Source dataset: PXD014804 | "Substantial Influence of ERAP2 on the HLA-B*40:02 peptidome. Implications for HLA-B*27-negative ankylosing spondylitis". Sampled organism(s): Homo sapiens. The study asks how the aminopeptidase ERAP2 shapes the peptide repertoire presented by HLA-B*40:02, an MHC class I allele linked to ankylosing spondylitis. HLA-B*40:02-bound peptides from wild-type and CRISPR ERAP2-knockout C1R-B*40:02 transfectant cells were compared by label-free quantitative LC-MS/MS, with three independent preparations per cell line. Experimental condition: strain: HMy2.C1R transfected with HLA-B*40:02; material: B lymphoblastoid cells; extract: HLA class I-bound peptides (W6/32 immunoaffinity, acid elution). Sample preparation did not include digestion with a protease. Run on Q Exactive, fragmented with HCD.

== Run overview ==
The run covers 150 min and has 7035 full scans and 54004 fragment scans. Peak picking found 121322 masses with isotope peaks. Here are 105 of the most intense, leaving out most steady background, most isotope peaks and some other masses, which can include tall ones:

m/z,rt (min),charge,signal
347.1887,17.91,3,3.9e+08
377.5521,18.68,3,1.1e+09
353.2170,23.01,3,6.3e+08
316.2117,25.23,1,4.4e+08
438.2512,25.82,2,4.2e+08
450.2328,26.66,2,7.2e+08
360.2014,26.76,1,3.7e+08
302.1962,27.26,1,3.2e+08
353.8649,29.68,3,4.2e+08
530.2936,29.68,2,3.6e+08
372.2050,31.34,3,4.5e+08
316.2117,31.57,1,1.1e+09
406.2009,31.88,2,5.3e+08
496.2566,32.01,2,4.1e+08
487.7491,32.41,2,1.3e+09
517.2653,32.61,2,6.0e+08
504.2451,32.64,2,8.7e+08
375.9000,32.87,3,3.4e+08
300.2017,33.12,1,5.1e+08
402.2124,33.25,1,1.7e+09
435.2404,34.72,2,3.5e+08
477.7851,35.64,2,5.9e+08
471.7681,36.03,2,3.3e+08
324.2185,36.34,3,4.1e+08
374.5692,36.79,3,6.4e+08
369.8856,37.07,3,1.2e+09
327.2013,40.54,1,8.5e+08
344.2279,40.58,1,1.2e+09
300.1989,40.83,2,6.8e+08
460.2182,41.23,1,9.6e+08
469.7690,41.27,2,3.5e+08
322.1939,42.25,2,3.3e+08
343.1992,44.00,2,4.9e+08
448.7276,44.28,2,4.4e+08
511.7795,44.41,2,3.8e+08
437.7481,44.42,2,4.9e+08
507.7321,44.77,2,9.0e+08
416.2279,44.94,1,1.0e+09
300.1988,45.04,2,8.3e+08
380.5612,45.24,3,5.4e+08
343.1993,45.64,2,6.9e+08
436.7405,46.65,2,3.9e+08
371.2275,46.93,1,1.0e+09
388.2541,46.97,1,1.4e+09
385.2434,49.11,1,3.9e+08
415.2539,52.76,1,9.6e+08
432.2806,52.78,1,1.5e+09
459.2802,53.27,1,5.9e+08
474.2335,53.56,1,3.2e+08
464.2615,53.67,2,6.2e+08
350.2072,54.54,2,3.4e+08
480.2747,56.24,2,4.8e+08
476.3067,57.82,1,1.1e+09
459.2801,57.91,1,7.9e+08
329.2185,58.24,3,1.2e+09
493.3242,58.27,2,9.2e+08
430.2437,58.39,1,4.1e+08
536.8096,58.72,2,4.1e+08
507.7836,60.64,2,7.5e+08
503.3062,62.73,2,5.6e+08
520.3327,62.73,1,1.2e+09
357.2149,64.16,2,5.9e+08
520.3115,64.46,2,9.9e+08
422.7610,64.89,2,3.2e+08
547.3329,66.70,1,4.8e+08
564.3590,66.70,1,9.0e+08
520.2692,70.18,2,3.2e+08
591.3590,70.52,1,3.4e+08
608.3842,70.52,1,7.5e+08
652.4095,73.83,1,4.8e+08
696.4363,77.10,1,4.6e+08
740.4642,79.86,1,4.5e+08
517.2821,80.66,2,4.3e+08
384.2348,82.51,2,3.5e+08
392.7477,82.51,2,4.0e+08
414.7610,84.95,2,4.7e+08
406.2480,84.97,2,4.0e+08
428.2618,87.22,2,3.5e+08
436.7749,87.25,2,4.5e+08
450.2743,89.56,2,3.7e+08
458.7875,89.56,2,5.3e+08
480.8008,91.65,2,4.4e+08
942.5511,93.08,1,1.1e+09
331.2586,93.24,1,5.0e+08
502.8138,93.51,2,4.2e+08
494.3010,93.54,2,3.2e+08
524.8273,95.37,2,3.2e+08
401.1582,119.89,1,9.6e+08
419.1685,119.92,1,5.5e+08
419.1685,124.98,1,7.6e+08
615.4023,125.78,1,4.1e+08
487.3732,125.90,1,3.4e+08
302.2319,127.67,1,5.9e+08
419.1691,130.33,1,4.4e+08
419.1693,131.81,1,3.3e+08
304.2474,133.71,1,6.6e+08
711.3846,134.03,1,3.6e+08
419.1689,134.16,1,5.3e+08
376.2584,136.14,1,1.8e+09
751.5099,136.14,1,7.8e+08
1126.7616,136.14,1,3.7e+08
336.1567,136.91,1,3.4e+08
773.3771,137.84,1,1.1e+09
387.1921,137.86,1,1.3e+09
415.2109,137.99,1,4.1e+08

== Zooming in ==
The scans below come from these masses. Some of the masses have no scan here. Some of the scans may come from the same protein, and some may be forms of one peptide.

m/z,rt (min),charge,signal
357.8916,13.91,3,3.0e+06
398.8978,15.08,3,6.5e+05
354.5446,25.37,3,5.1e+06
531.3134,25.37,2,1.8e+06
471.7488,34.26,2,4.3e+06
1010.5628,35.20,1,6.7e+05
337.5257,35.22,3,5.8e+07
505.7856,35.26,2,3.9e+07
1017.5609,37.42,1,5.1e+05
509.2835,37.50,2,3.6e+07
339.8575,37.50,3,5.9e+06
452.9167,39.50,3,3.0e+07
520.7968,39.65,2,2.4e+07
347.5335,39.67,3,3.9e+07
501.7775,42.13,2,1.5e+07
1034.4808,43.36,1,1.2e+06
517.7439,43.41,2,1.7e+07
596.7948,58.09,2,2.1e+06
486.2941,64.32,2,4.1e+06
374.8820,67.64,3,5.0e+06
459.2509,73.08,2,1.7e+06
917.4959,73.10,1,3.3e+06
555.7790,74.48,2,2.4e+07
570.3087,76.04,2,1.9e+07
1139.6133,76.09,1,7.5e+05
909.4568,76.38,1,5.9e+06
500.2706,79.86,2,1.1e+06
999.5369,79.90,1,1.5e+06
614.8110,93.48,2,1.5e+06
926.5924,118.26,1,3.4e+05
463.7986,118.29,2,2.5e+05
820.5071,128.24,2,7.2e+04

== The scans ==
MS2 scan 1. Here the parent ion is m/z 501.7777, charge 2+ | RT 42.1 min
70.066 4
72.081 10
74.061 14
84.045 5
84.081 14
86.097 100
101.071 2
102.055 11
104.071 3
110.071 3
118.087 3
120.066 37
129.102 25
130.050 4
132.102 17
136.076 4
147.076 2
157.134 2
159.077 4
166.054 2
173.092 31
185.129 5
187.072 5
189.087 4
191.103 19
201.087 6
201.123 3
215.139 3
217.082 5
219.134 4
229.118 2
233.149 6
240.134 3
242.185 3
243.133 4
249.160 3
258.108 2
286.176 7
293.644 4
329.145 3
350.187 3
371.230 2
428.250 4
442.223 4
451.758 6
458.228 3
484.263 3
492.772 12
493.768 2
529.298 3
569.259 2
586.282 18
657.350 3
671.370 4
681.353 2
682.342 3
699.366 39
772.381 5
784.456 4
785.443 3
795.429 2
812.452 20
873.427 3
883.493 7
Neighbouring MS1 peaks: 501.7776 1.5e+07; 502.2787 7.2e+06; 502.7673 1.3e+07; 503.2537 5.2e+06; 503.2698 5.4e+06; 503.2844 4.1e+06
Sequences that fit: {"KEAEQILAT": "almost certain"}
From: Mediator of RNA polymerase II transcription subunit 4 (MED4, Q9NPJ6)
Peak labels:
74.061 Imm-T
84.045 Imm-E-H2O
84.081 Imm-K-NH3
86.097 Imm-L/I
101.071 Imm-Q
102.055 y1-H2O
120.066 y1
157.134 internal-LA-CO
173.092 y2-H2O
185.129 internal-LA
191.103 y2
201.087 internal-EA
240.134 b2-H2O
258.108 internal-EQ
286.176 y3-H2O
293.644 b5++
329.145 internal-AEQ
350.187 b6++
458.228 b4
492.772 p-H2O++
569.259 b5-NH3
586.282 b5
657.350 y6-NH3
671.370 a6
681.353 b6-H2O
682.342 b6-NH3
699.366 b6
784.456 a7
795.429 b7-NH3
812.452 b7
883.493 b8

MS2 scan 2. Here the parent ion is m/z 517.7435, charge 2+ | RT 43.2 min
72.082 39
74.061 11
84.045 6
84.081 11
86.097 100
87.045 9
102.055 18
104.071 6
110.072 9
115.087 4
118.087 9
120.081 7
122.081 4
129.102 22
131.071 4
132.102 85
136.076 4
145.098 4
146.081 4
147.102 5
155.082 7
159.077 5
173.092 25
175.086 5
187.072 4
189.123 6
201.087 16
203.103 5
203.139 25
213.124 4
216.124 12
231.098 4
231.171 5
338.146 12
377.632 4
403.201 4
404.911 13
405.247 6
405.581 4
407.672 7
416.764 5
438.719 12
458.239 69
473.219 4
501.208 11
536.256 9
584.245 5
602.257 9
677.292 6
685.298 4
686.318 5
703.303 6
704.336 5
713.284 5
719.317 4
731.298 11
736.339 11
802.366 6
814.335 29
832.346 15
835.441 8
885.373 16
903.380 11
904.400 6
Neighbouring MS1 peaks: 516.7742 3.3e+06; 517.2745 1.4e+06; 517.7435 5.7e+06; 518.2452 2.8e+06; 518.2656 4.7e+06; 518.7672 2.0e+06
Sequences that fit: {"AEHYTETAL": "almost certain"}
From: SRSF protein kinase 1 (SRPK1, Q96SB4)
Peak labels:
74.061 Imm-T
84.045 Imm-E-H2O
86.097 Imm-L/I
102.055 Imm-E
110.072 Imm-H
132.102 y1
136.076 Imm-Y
173.092 a2
201.087 b2
203.103 internal-TE-CO
203.139 y2
231.098 internal-TE
338.146 b3
407.672 b7-H2O++
473.219 y8-H2O++
501.208 b4
584.245 b5-H2O
602.257 b5
703.303 a6
713.284 b6-H2O
731.298 b6
814.335 b7-H2O
832.346 b7
885.373 b8-H2O
903.380 b8

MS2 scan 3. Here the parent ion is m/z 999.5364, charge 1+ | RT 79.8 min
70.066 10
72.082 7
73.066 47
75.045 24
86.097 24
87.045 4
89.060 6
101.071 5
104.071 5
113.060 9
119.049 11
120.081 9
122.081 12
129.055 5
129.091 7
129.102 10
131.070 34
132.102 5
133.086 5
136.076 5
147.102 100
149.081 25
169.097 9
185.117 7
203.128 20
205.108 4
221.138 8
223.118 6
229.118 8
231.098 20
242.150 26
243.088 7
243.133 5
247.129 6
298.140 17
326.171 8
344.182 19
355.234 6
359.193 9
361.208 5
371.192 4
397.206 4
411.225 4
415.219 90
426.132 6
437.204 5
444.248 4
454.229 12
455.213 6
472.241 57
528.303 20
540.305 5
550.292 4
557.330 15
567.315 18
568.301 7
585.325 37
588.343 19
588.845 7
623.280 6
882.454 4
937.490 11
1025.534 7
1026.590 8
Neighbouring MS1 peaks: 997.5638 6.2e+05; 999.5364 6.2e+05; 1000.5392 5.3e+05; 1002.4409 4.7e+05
Sequences that fit: {"TEIQLPAEV": "almost certain"}
From: E3 ubiquitin-protein ligase E3D (UBE3D, Q7Z6J8)
Peak labels:
70.066 Imm-P
72.082 Imm-V
86.097 Imm-L/I
101.071 Imm-Q
229.118 y2-H2O
231.098 b2
247.129 y2
298.140 internal-PAE
344.182 b3
355.234 internal-IQL
371.192 internal-EIQ
397.206 y4-H2O
411.225 internal-LPAE
415.219 y4
444.248 a4
454.229 b4-H2O
455.213 b4-NH3
472.241 b4
528.303 y5
557.330 a5
567.315 b5-H2O
568.301 b5-NH3
585.325 b5
882.454 b8

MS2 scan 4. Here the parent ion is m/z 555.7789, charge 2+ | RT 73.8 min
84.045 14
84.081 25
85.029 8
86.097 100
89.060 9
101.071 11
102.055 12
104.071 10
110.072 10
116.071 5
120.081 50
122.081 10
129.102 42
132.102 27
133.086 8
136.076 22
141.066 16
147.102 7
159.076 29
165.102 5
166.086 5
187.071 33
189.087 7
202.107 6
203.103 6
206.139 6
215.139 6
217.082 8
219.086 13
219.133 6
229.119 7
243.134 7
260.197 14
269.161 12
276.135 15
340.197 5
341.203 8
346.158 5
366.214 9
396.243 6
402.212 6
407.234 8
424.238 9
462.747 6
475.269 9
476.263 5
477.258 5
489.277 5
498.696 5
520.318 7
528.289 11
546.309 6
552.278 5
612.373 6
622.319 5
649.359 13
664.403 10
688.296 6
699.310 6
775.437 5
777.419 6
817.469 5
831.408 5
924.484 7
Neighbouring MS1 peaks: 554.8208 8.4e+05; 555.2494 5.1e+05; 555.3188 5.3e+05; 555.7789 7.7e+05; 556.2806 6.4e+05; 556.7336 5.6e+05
Sequences that fit: {"GEFQELM(ox)KL": "almost certain"}
From: Mediator of RNA polymerase II transcription subunit 4 (MED4, Q9NPJ6)
Peak labels:
84.045 Imm-E-H2O
84.081 Imm-K-NH3
86.097 Imm-L/I
101.071 Imm-Q
102.055 Imm-E
120.081 Imm-F
132.102 y1
159.076 a2
187.071 b2
260.197 y2
407.234 y3
462.747 y7++
520.318 y4
649.359 y5
777.419 y6
924.484 y7

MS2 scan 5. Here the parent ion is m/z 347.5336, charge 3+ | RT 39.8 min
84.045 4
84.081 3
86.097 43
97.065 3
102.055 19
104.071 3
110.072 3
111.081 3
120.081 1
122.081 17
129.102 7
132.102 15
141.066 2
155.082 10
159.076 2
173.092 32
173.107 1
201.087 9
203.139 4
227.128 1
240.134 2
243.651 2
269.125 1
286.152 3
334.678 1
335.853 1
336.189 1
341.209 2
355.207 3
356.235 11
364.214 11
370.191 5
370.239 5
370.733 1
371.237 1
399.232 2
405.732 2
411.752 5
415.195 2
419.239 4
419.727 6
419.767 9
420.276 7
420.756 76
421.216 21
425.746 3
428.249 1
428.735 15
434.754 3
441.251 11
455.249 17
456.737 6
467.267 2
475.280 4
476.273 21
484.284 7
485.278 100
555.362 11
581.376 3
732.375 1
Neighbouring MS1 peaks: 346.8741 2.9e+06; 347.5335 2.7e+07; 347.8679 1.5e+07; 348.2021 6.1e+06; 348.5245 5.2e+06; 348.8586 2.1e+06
Sequences that fit: {"AEERPRVAL": "almost certain"}
From: Disco-interacting protein 2 homolog B (DIP2B, Q9P265)
Peak labels:
84.045 Imm-E-H2O
86.097 Imm-L/I
102.055 Imm-E
132.102 y1
173.092 a2
201.087 b2
203.139 y2
286.152 internal-ER
356.235 y6++
411.752 y7-H2O++
415.195 internal-EER
419.727 b7++
420.756 y7++
455.249 b8++
476.273 y8-H2O++
485.278 y8++
555.362 y5

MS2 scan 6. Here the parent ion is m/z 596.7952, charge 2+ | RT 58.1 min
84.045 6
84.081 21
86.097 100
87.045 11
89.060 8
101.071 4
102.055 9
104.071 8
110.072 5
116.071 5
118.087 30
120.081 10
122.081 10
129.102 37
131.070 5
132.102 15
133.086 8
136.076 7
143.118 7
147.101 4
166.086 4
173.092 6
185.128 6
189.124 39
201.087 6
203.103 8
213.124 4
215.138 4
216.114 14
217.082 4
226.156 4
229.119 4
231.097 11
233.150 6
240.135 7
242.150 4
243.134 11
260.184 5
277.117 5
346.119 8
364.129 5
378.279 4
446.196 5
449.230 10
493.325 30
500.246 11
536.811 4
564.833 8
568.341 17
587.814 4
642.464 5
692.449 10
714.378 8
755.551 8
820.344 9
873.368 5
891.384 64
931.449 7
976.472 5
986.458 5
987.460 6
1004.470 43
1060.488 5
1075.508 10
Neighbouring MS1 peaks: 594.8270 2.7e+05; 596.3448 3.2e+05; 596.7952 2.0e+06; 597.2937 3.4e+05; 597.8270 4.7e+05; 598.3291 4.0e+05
Sequences that fit: {"KEFNEDGALAV": "highly likely"}
From: Heterogeneous nuclear ribonucleoprotein Q (SYNCRIP, O60506)
Peak labels:
84.045 Imm-E-H2O
84.081 Imm-K-NH3
86.097 Imm-L/I
102.055 Imm-E
118.087 y1
120.081 Imm-F
185.128 internal-AL
189.124 y2
240.135 b2-H2O
242.150 internal-GAL
277.117 internal-EF
446.196 b8++
820.344 b7
873.368 b8-H2O
891.384 b8
976.472 a9
986.458 b9-H2O
987.460 b9-H2O isotope
1004.470 b9
1075.508 b10

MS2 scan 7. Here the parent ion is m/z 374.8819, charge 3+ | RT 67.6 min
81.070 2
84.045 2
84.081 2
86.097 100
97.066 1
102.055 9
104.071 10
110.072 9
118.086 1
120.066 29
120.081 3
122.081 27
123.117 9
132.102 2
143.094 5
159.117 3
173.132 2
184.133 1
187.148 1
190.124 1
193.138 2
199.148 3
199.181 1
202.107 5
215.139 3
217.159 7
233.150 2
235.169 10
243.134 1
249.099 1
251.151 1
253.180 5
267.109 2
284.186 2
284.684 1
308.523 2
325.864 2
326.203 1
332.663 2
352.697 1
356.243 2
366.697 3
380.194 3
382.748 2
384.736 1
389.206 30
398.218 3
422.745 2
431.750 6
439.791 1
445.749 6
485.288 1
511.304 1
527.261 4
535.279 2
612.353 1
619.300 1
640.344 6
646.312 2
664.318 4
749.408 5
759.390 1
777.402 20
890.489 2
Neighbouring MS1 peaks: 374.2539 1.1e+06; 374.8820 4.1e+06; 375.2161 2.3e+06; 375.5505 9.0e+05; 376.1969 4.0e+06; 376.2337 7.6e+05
Sequences that fit: {"IEHFIHIIT": "more likely than not", "IEHFIHLIT": "less likely"}
From: Sodium/potassium-transporting ATPase subunit alpha-1 (ATP1A1, P05023) (or a close relative)
Peak labels, assuming the first:
84.045 Imm-E-H2O
86.097 Imm-L/I
102.055 y1-H2O
110.072 Imm-H
120.066 y1
120.081 Imm-F
215.139 a2
233.150 y2
243.134 b2
249.099 internal-EH-H2O
251.151 internal-IH
267.109 internal-EH
380.194 b3
389.206 b6++
398.218 internal-HFI
431.750 y7-H2O++
445.749 b7++
511.304 internal-FIHI
527.261 b4
535.279 internal-HFIH
612.353 a5
640.344 b5
749.408 a6
759.390 b6-H2O
777.402 b6
890.489 b7

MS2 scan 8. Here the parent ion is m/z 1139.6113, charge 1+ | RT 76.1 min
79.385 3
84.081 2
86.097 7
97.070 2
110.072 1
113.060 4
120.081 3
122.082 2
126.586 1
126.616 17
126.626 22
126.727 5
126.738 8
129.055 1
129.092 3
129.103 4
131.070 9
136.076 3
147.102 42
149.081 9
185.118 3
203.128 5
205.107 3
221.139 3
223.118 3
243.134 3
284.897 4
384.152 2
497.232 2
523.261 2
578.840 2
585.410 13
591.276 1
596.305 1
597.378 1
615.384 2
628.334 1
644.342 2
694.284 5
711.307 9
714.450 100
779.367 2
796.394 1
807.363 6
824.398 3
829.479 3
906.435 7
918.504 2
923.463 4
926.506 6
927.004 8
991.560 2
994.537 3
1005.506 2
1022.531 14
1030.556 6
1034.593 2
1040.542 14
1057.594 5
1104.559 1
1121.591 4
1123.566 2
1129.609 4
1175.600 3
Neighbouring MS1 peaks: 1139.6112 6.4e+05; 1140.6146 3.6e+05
Sequences that fit: {"FYDERIVVV": "almost certain"}
From: Disco-interacting protein 2 homolog B (DIP2B, Q9P265)
Peak labels:
86.097 Imm-L/I
120.081 Imm-F
136.076 Imm-Y
585.410 y5
694.284 b5-NH3
711.307 b5
714.450 y6
796.394 a6
807.363 b6-NH3
824.398 b6
829.479 y7
906.435 b7-NH3
923.463 b7
994.537 a8
1005.506 b8-NH3
1022.531 b8
1121.591 p-H2O

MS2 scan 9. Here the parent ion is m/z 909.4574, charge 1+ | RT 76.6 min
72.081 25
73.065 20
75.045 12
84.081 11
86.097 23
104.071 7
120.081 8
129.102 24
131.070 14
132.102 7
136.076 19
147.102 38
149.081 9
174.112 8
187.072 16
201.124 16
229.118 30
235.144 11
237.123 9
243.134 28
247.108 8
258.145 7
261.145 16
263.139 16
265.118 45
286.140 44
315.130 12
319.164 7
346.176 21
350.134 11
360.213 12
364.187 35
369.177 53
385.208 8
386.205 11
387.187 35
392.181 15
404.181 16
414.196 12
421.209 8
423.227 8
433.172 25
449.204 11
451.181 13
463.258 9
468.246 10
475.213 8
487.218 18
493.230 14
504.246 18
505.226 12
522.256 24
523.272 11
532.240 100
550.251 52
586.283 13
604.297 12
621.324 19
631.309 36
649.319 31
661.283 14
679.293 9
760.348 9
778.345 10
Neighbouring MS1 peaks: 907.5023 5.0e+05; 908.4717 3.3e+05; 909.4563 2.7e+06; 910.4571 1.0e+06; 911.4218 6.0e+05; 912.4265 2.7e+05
Sequences that fit: {"GEVTYVEL": "highly likely", "GLDTYVEI": "less likely"}
From: Heterogeneous nuclear ribonucleoprotein M (HNRNPM, P52272) (or a close relative)
Peak labels, assuming the first:
72.081 Imm-V
86.097 Imm-L/I
132.102 y1
136.076 Imm-Y
187.072 b2
201.124 internal-VT
229.118 internal-EV
235.144 internal-YV-CO
237.123 internal-TY-CO
243.134 y2-H2O
247.108 internal-TY-H2O
258.145 a3
261.145 y2
263.139 internal-YV
265.118 internal-TY
286.140 b3
346.176 internal-VTY-H2O
360.213 y3
364.187 internal-VTY
369.177 b4-H2O
387.187 b4
392.181 internal-YVE
463.258 internal-VTYV
493.230 internal-EVTY
522.256 a5
523.272 y4
532.240 b5-H2O
550.251 b5
621.324 a6
631.309 b6-H2O
649.319 b6
760.348 b7-H2O

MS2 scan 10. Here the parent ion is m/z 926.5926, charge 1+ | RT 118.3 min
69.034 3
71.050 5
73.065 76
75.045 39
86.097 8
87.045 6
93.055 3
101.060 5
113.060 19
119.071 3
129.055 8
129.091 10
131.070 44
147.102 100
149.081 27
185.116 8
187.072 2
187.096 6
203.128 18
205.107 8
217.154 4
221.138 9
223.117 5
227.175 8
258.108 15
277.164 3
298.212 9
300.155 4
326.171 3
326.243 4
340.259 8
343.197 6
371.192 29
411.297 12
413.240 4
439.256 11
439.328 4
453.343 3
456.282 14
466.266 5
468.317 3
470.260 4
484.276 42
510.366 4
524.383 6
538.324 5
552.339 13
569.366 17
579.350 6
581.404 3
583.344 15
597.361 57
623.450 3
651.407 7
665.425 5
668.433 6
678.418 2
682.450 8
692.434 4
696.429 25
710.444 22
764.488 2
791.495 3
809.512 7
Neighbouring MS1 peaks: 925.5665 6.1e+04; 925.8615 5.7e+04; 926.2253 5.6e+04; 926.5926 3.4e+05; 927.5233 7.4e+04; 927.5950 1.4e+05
Sequences that fit: {"GEALILLVV": "highly likely", "GAELLVLLV": "less likely"}
From: Transmembrane emp24 domain-containing protein 7 (TMED7, Q9Y3B3)
Peak labels, assuming the first:
86.097 Imm-L/I
187.072 b2
217.154 y2
258.108 b3
298.212 internal-ALI
326.243 internal-LLV
340.259 internal-LIL
343.197 a4
371.192 b4
411.297 internal-ALIL
439.328 internal-ILLV
453.343 internal-LILL
456.282 a5
466.266 b5-H2O
484.276 b5
569.366 a6
579.350 b6-H2O
597.361 b6
682.450 a7
692.434 b7-H2O
710.444 b7
791.495 b8-H2O
809.512 b8

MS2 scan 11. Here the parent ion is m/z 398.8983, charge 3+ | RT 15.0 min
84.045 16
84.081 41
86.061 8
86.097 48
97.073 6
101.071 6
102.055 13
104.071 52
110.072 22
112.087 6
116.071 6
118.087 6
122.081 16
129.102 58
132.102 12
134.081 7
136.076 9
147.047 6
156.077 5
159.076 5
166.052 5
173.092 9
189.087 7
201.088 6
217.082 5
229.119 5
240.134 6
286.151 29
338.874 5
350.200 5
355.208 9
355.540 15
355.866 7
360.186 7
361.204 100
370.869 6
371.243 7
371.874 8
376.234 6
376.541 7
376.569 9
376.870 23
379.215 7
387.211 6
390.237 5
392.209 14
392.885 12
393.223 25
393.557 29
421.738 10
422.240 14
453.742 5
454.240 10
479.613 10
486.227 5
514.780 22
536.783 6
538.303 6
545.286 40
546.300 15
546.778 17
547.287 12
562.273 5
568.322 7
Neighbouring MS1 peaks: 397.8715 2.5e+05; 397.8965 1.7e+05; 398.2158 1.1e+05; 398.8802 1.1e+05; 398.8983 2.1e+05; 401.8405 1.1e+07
Sequences that fit: not identified

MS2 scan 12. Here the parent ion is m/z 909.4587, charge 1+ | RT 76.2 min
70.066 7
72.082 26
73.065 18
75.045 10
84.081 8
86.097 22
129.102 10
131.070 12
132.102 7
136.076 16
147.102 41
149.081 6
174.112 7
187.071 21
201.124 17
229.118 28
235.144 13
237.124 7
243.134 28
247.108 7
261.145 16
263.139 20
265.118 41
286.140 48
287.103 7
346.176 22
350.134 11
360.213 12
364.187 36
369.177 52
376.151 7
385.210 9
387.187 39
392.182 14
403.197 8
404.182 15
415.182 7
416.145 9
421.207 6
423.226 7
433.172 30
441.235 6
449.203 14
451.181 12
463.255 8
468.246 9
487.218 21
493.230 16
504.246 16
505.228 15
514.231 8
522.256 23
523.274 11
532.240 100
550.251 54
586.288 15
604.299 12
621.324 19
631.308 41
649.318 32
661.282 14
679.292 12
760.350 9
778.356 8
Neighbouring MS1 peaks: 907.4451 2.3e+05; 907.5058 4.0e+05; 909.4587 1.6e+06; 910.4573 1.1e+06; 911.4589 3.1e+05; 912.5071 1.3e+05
The same precursor as scan 9 and at about the same time. Shared peaks include scan 9's b3, b4, b5, b6, y1, y2, y3 and y4.
Sequences that fit: {"GEVTYVEL": "highly likely", "GLDTYVEI": "less likely"}
From: Heterogeneous nuclear ribonucleoprotein M (HNRNPM, P52272) (or a close relative)
Peak labels, assuming the first:
72.082 Imm-V
86.097 Imm-L/I
132.102 y1
136.076 Imm-Y
187.071 b2
201.124 internal-VT
229.118 internal-EV
235.144 internal-YV-CO
237.124 internal-TY-CO
243.134 y2-H2O
247.108 internal-TY-H2O
261.145 y2
263.139 internal-YV
265.118 internal-TY
286.140 b3
346.176 internal-VTY-H2O
360.213 y3
364.187 internal-VTY
369.177 b4-H2O
387.187 b4
392.182 internal-YVE
463.255 internal-VTYV
493.230 internal-EVTY
522.256 a5
523.274 y4
532.240 b5-H2O
550.251 b5
621.324 a6
631.308 b6-H2O
649.318 b6
760.350 b7-H2O
778.356 b7

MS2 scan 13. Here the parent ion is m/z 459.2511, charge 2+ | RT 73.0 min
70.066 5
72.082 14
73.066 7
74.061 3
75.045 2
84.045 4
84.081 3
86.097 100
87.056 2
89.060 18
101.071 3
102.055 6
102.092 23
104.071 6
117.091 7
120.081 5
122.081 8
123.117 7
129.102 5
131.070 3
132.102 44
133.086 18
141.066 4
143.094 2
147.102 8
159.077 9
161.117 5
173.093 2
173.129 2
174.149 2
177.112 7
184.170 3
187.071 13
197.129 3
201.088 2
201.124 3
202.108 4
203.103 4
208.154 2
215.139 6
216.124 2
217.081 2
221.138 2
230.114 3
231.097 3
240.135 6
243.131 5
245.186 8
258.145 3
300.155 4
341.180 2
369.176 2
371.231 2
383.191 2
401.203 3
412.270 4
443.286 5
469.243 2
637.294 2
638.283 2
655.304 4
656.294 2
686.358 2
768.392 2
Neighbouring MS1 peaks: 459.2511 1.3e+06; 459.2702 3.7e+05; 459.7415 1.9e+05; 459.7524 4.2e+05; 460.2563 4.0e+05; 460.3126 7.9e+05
Sequences that fit: {"GELTQGSLL": "almost certain"}
From: Antigen peptide transporter 2 (TAP2, Q03519)
Peak labels:
74.061 Imm-T
84.045 Imm-E-H2O
86.097 Imm-L/I
101.071 Imm-Q
102.055 Imm-E
132.102 y1
159.077 a2
173.129 internal-SL-CO
187.071 b2
197.129 internal-LT-H2O
201.124 internal-SL
215.139 internal-LT
230.114 internal-TQ
240.135 internal-GSL-H2O
245.186 y2
258.145 internal-GSL
300.155 b3
371.231 y4-H2O
383.191 b4-H2O
401.203 b4
655.304 b7-H2O
656.294 b7-NH3
768.392 b8-H2O

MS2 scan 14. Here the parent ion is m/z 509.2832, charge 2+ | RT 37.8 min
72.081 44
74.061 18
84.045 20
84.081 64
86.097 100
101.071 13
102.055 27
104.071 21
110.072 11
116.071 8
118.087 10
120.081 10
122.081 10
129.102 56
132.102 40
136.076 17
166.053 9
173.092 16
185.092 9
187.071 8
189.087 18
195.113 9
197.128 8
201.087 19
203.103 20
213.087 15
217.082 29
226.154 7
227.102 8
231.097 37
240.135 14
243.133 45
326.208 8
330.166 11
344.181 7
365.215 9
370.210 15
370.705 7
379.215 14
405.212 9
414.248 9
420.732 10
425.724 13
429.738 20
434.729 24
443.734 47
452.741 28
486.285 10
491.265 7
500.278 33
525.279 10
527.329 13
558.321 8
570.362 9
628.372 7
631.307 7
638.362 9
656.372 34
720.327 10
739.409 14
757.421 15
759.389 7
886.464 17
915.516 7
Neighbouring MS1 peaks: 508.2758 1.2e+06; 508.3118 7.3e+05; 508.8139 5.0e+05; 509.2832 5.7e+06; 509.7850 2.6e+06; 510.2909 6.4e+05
Sequences that fit: {"REKIETEL": "highly likely", "KERLTEEL": "less likely"}
From: 14-3-3 protein zeta/delta (YWHAZ, P63104)
Peak labels, assuming the first:
74.061 Imm-T
84.045 Imm-E-H2O
84.081 Imm-K-NH3
86.097 Imm-L/I
102.055 Imm-E
132.102 y1
243.133 y2-H2O
344.181 y3-H2O
370.210 b6-H2O++
370.705 b6-NH3++
379.215 b6++
414.248 b3
434.729 b7-H2O++
443.734 b7++
500.278 p-H2O++
527.329 b4
638.362 b5-H2O
656.372 b5
739.409 b6-H2O
757.421 b6
886.464 b7

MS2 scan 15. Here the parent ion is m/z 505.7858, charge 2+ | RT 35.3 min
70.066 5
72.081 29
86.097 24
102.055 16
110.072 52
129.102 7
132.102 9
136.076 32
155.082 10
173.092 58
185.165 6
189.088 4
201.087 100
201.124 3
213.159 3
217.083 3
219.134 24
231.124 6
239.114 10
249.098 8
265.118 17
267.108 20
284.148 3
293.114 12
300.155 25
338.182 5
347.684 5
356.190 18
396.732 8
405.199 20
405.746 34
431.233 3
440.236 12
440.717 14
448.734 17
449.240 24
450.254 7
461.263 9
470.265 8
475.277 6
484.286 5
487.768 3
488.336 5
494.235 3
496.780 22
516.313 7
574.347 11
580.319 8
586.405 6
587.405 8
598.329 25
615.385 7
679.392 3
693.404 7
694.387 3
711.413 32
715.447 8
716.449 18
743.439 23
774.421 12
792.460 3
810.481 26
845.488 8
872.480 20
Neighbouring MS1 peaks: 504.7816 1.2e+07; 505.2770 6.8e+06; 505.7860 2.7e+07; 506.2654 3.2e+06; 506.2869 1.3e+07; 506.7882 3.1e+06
Sequences that fit: {"AEVLNKHSL": "almost certain"}
From: Heterogeneous nuclear ribonucleoprotein M (HNRNPM, P52272)
Peak labels:
72.081 Imm-V
86.097 Imm-L/I
102.055 Imm-E
110.072 Imm-H
132.102 y1
173.092 a2
185.165 internal-VL-CO
201.087 b2
201.124 y2-H2O
213.159 internal-VL
219.134 y2
300.155 b3
338.182 y3-H2O
356.190 y3
405.746 y7++
431.233 b8-H2O++
440.236 b8++
461.263 y8-H2O++
470.265 y8++
484.286 y4
496.780 p-H2O++
580.319 y5-H2O
598.329 y5
693.404 y6-H2O
694.387 y6-NH3
711.413 y6
774.421 b7-H2O
810.481 y7
Looks chimeric with: HEQVVERL (2+, m/z 505.27): b2 267.108, b4 494.235, y4 516.313, y5 615.385, y6 743.439, y7 872.480

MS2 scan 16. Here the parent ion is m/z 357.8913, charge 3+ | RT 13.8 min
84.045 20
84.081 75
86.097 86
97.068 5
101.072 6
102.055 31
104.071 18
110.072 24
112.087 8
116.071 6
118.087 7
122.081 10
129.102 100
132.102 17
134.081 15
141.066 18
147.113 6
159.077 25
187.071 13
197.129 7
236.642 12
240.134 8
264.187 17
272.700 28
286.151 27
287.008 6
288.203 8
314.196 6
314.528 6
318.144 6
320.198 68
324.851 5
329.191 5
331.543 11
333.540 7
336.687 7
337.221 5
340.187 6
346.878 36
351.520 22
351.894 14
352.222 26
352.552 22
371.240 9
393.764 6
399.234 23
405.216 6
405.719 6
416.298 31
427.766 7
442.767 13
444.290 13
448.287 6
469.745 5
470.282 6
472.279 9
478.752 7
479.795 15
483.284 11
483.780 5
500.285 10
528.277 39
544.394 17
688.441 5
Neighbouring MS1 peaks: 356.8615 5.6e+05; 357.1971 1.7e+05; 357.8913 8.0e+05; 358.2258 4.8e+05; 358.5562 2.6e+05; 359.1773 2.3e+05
Sequences that fit: {"RELEKKRL": "almost certain"}
From: Regulator of nonsense transcripts 3A (UPF3A, Q9H1J1)
Peak labels:
84.045 Imm-E-H2O
84.081 Imm-K-NH3
86.097 Imm-L/I
102.055 Imm-E
112.087 Imm-R-NH3
132.102 y1
264.187 y4-NH3++
272.700 y4++
286.151 b2
288.203 y2
337.221 y5++
371.240 a3
393.764 y6++
399.234 b3
416.298 y3
500.285 a4
528.277 b4
544.394 y4

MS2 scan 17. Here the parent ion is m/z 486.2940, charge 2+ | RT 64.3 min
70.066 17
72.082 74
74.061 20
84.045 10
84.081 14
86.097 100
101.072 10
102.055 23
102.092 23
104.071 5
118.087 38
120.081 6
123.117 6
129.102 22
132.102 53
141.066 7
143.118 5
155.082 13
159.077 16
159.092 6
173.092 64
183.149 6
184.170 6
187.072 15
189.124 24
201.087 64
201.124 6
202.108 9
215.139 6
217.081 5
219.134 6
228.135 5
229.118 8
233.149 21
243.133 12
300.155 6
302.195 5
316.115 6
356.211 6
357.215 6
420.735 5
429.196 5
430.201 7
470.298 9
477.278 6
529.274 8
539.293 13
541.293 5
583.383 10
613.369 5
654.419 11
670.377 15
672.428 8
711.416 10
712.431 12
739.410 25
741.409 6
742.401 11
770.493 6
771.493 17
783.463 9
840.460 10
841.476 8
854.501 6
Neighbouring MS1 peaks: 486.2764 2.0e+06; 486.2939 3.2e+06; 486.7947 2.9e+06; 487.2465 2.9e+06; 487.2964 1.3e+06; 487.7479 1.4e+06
Sequences that fit: {"AEVEKIIAV": "almost certain"}
From: Sodium/hydrogen exchanger 9B2 (SLC9B2, Q86UD5)
Peak labels:
72.082 Imm-V
84.045 Imm-E-H2O
84.081 Imm-K-NH3
86.097 Imm-L/I
102.055 Imm-E
118.087 y1
173.092 a2
189.124 y2
201.087 b2
201.124 internal-EV-CO
229.118 internal-EV
300.155 b3
357.215 internal-VEK
429.196 b4
470.298 internal-VEKI
654.419 y6-H2O
670.377 b6
672.428 y6
771.493 y7
783.463 b7
854.501 b8

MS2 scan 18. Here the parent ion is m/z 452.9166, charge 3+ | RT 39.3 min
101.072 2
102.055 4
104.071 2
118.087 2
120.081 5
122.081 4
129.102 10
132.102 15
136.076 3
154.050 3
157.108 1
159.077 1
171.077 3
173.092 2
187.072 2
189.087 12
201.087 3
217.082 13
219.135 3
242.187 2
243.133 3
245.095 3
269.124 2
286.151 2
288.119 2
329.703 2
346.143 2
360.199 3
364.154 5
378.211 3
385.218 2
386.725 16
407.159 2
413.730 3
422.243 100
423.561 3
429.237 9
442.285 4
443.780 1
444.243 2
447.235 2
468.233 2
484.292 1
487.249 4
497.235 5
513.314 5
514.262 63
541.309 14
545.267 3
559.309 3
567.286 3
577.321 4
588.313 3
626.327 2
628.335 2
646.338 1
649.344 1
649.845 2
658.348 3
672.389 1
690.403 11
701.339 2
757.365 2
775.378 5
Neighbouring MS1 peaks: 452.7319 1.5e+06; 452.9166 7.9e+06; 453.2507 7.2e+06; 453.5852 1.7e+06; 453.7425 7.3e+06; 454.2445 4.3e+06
Sequences that fit: {"REIDVRIDRNA": "more likely than not", "REIDVRLDRNA": "less likely"}
From: Heterogeneous nuclear ribonucleoprotein M (HNRNPM, P52272) (or a close relative)
Peak labels, assuming the first:
102.055 Imm-E
187.072 y2-NH3
243.133 internal-EI
269.124 b2-NH3
286.151 b2
360.199 y3
385.218 b6++
413.730 y7-NH3++
422.243 y7++
497.235 b4-NH3
514.262 b4
577.321 b9++
588.313 y5

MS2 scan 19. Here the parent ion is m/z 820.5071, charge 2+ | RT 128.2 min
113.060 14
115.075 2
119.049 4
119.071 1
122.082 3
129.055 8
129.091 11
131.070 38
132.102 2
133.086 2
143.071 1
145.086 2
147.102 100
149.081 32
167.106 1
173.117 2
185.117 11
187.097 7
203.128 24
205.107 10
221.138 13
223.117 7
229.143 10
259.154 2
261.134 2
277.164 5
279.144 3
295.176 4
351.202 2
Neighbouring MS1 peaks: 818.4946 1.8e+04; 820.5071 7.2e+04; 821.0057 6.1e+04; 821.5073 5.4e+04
Sequences that fit: unknown

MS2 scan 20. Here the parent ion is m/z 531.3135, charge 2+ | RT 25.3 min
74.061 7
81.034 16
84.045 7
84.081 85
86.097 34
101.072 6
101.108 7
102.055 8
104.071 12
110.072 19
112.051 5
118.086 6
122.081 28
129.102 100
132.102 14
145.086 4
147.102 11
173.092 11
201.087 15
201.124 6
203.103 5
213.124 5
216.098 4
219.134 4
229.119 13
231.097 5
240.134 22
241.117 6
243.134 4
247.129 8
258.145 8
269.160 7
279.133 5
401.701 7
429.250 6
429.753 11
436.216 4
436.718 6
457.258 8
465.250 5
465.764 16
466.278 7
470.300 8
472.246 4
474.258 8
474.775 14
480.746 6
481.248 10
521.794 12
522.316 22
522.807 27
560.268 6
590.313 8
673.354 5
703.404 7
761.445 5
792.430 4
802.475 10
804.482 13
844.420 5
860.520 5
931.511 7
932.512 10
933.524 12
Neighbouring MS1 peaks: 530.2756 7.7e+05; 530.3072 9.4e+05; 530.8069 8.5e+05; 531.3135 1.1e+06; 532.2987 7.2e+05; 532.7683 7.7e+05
Sequences that fit: {"KEKKLTSDL": "almost certain"}
From: Ribosome-binding protein 1 (RRBP1, Q9P2E9)
Peak labels:
74.061 Imm-T
84.045 Imm-E-H2O
84.081 Imm-K-NH3
86.097 Imm-L/I
101.108 a1
102.055 Imm-E
132.102 y1
229.119 y2-H2O
240.134 b2-H2O
241.117 b2-NH3
247.129 y2
258.145 b2
465.764 b8++
804.482 y7
933.524 y8

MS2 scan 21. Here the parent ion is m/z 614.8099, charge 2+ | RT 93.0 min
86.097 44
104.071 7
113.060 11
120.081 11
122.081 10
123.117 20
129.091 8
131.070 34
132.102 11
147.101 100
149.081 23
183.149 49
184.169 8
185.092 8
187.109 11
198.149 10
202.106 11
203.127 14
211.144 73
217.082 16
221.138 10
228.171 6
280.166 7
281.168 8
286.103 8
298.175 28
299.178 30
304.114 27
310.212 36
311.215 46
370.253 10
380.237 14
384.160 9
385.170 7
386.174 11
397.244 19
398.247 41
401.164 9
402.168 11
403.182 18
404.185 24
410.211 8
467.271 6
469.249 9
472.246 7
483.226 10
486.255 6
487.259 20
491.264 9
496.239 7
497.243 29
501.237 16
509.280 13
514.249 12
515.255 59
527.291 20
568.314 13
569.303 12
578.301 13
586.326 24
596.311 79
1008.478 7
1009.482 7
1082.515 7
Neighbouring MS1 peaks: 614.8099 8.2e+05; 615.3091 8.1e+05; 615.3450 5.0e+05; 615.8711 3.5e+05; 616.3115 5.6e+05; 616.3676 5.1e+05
Sequences that fit: not identified

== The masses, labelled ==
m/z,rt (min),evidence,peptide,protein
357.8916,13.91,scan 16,RELEKKRL,UPF3A
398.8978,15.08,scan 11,unassigned,-
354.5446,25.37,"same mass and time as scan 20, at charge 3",KEKKLTSDL,RRBP1
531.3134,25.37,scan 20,KEKKLTSDL,RRBP1
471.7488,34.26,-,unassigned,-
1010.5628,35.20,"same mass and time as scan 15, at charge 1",AEVLNKHSL,HNRNPM
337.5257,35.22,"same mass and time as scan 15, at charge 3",AEVLNKHSL,HNRNPM
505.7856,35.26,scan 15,AEVLNKHSL,HNRNPM
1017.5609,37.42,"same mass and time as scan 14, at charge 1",REKIETEL,YWHAZ
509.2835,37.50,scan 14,REKIETEL,YWHAZ
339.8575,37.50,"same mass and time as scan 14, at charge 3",REKIETEL,YWHAZ
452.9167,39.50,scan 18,REIDVRIDRNA (I or L uncertain),HNRNPM (or a close relative)
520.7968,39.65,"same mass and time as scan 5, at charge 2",AEERPRVAL,DIP2B
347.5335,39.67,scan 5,AEERPRVAL,DIP2B
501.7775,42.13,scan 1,KEAEQILAT,MED4
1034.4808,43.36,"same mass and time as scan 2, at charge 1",AEHYTETAL,SRPK1
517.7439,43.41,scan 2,AEHYTETAL,SRPK1
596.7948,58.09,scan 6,KEFNEDGALAV,SYNCRIP
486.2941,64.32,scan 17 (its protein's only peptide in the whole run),AEVEKIIAV,SLC9B2 (rests on one peptide)
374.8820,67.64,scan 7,IEHFIHIIT (I or L uncertain),ATP1A1 (or a close relative)
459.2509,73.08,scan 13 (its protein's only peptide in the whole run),GELTQGSLL,TAP2 (rests on one peptide)
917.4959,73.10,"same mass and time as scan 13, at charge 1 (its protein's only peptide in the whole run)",GELTQGSLL,TAP2 (rests on one peptide)
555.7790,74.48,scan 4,GEFQELM(ox)KL,MED4
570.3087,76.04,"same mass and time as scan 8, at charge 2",FYDERIVVV,DIP2B
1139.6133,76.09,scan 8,FYDERIVVV,DIP2B
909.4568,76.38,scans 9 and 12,GEVTYVEL,HNRNPM (or a close relative)
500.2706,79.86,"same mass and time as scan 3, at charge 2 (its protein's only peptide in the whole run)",TEIQLPAEV,UBE3D (rests on one peptide)
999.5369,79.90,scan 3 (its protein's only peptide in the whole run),TEIQLPAEV,UBE3D (rests on one peptide)
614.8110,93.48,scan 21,unassigned,-
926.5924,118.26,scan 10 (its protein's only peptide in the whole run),GEALILLVV,TMED7 (rests on one peptide)
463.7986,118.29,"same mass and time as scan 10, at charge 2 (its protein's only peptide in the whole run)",GEALILLVV,TMED7 (rests on one peptide)
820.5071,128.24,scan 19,unassigned,-

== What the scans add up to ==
- Scans 1 and 4: 2 peptides of Mediator of RNA polymerase II transcription subunit 4 (MED4, Q9NPJ6). These scans cover residues 74-82 and 115-123 of its 270 residues.
- Scans 5 and 8: 2 peptides of Disco-interacting protein 2 homolog B (DIP2B, Q9P265). These scans cover residues 854-862 and 1286-1294 of its 1576 residues.
- Scans 9, 12, 15 and 18: 3 peptides of Heterogeneous nuclear ribonucleoprotein M (HNRNPM, P52272). These scans cover residues 96-103, 129-137 and 720-730 of its 730 residues. 2 of the peptides could also come from a close relative.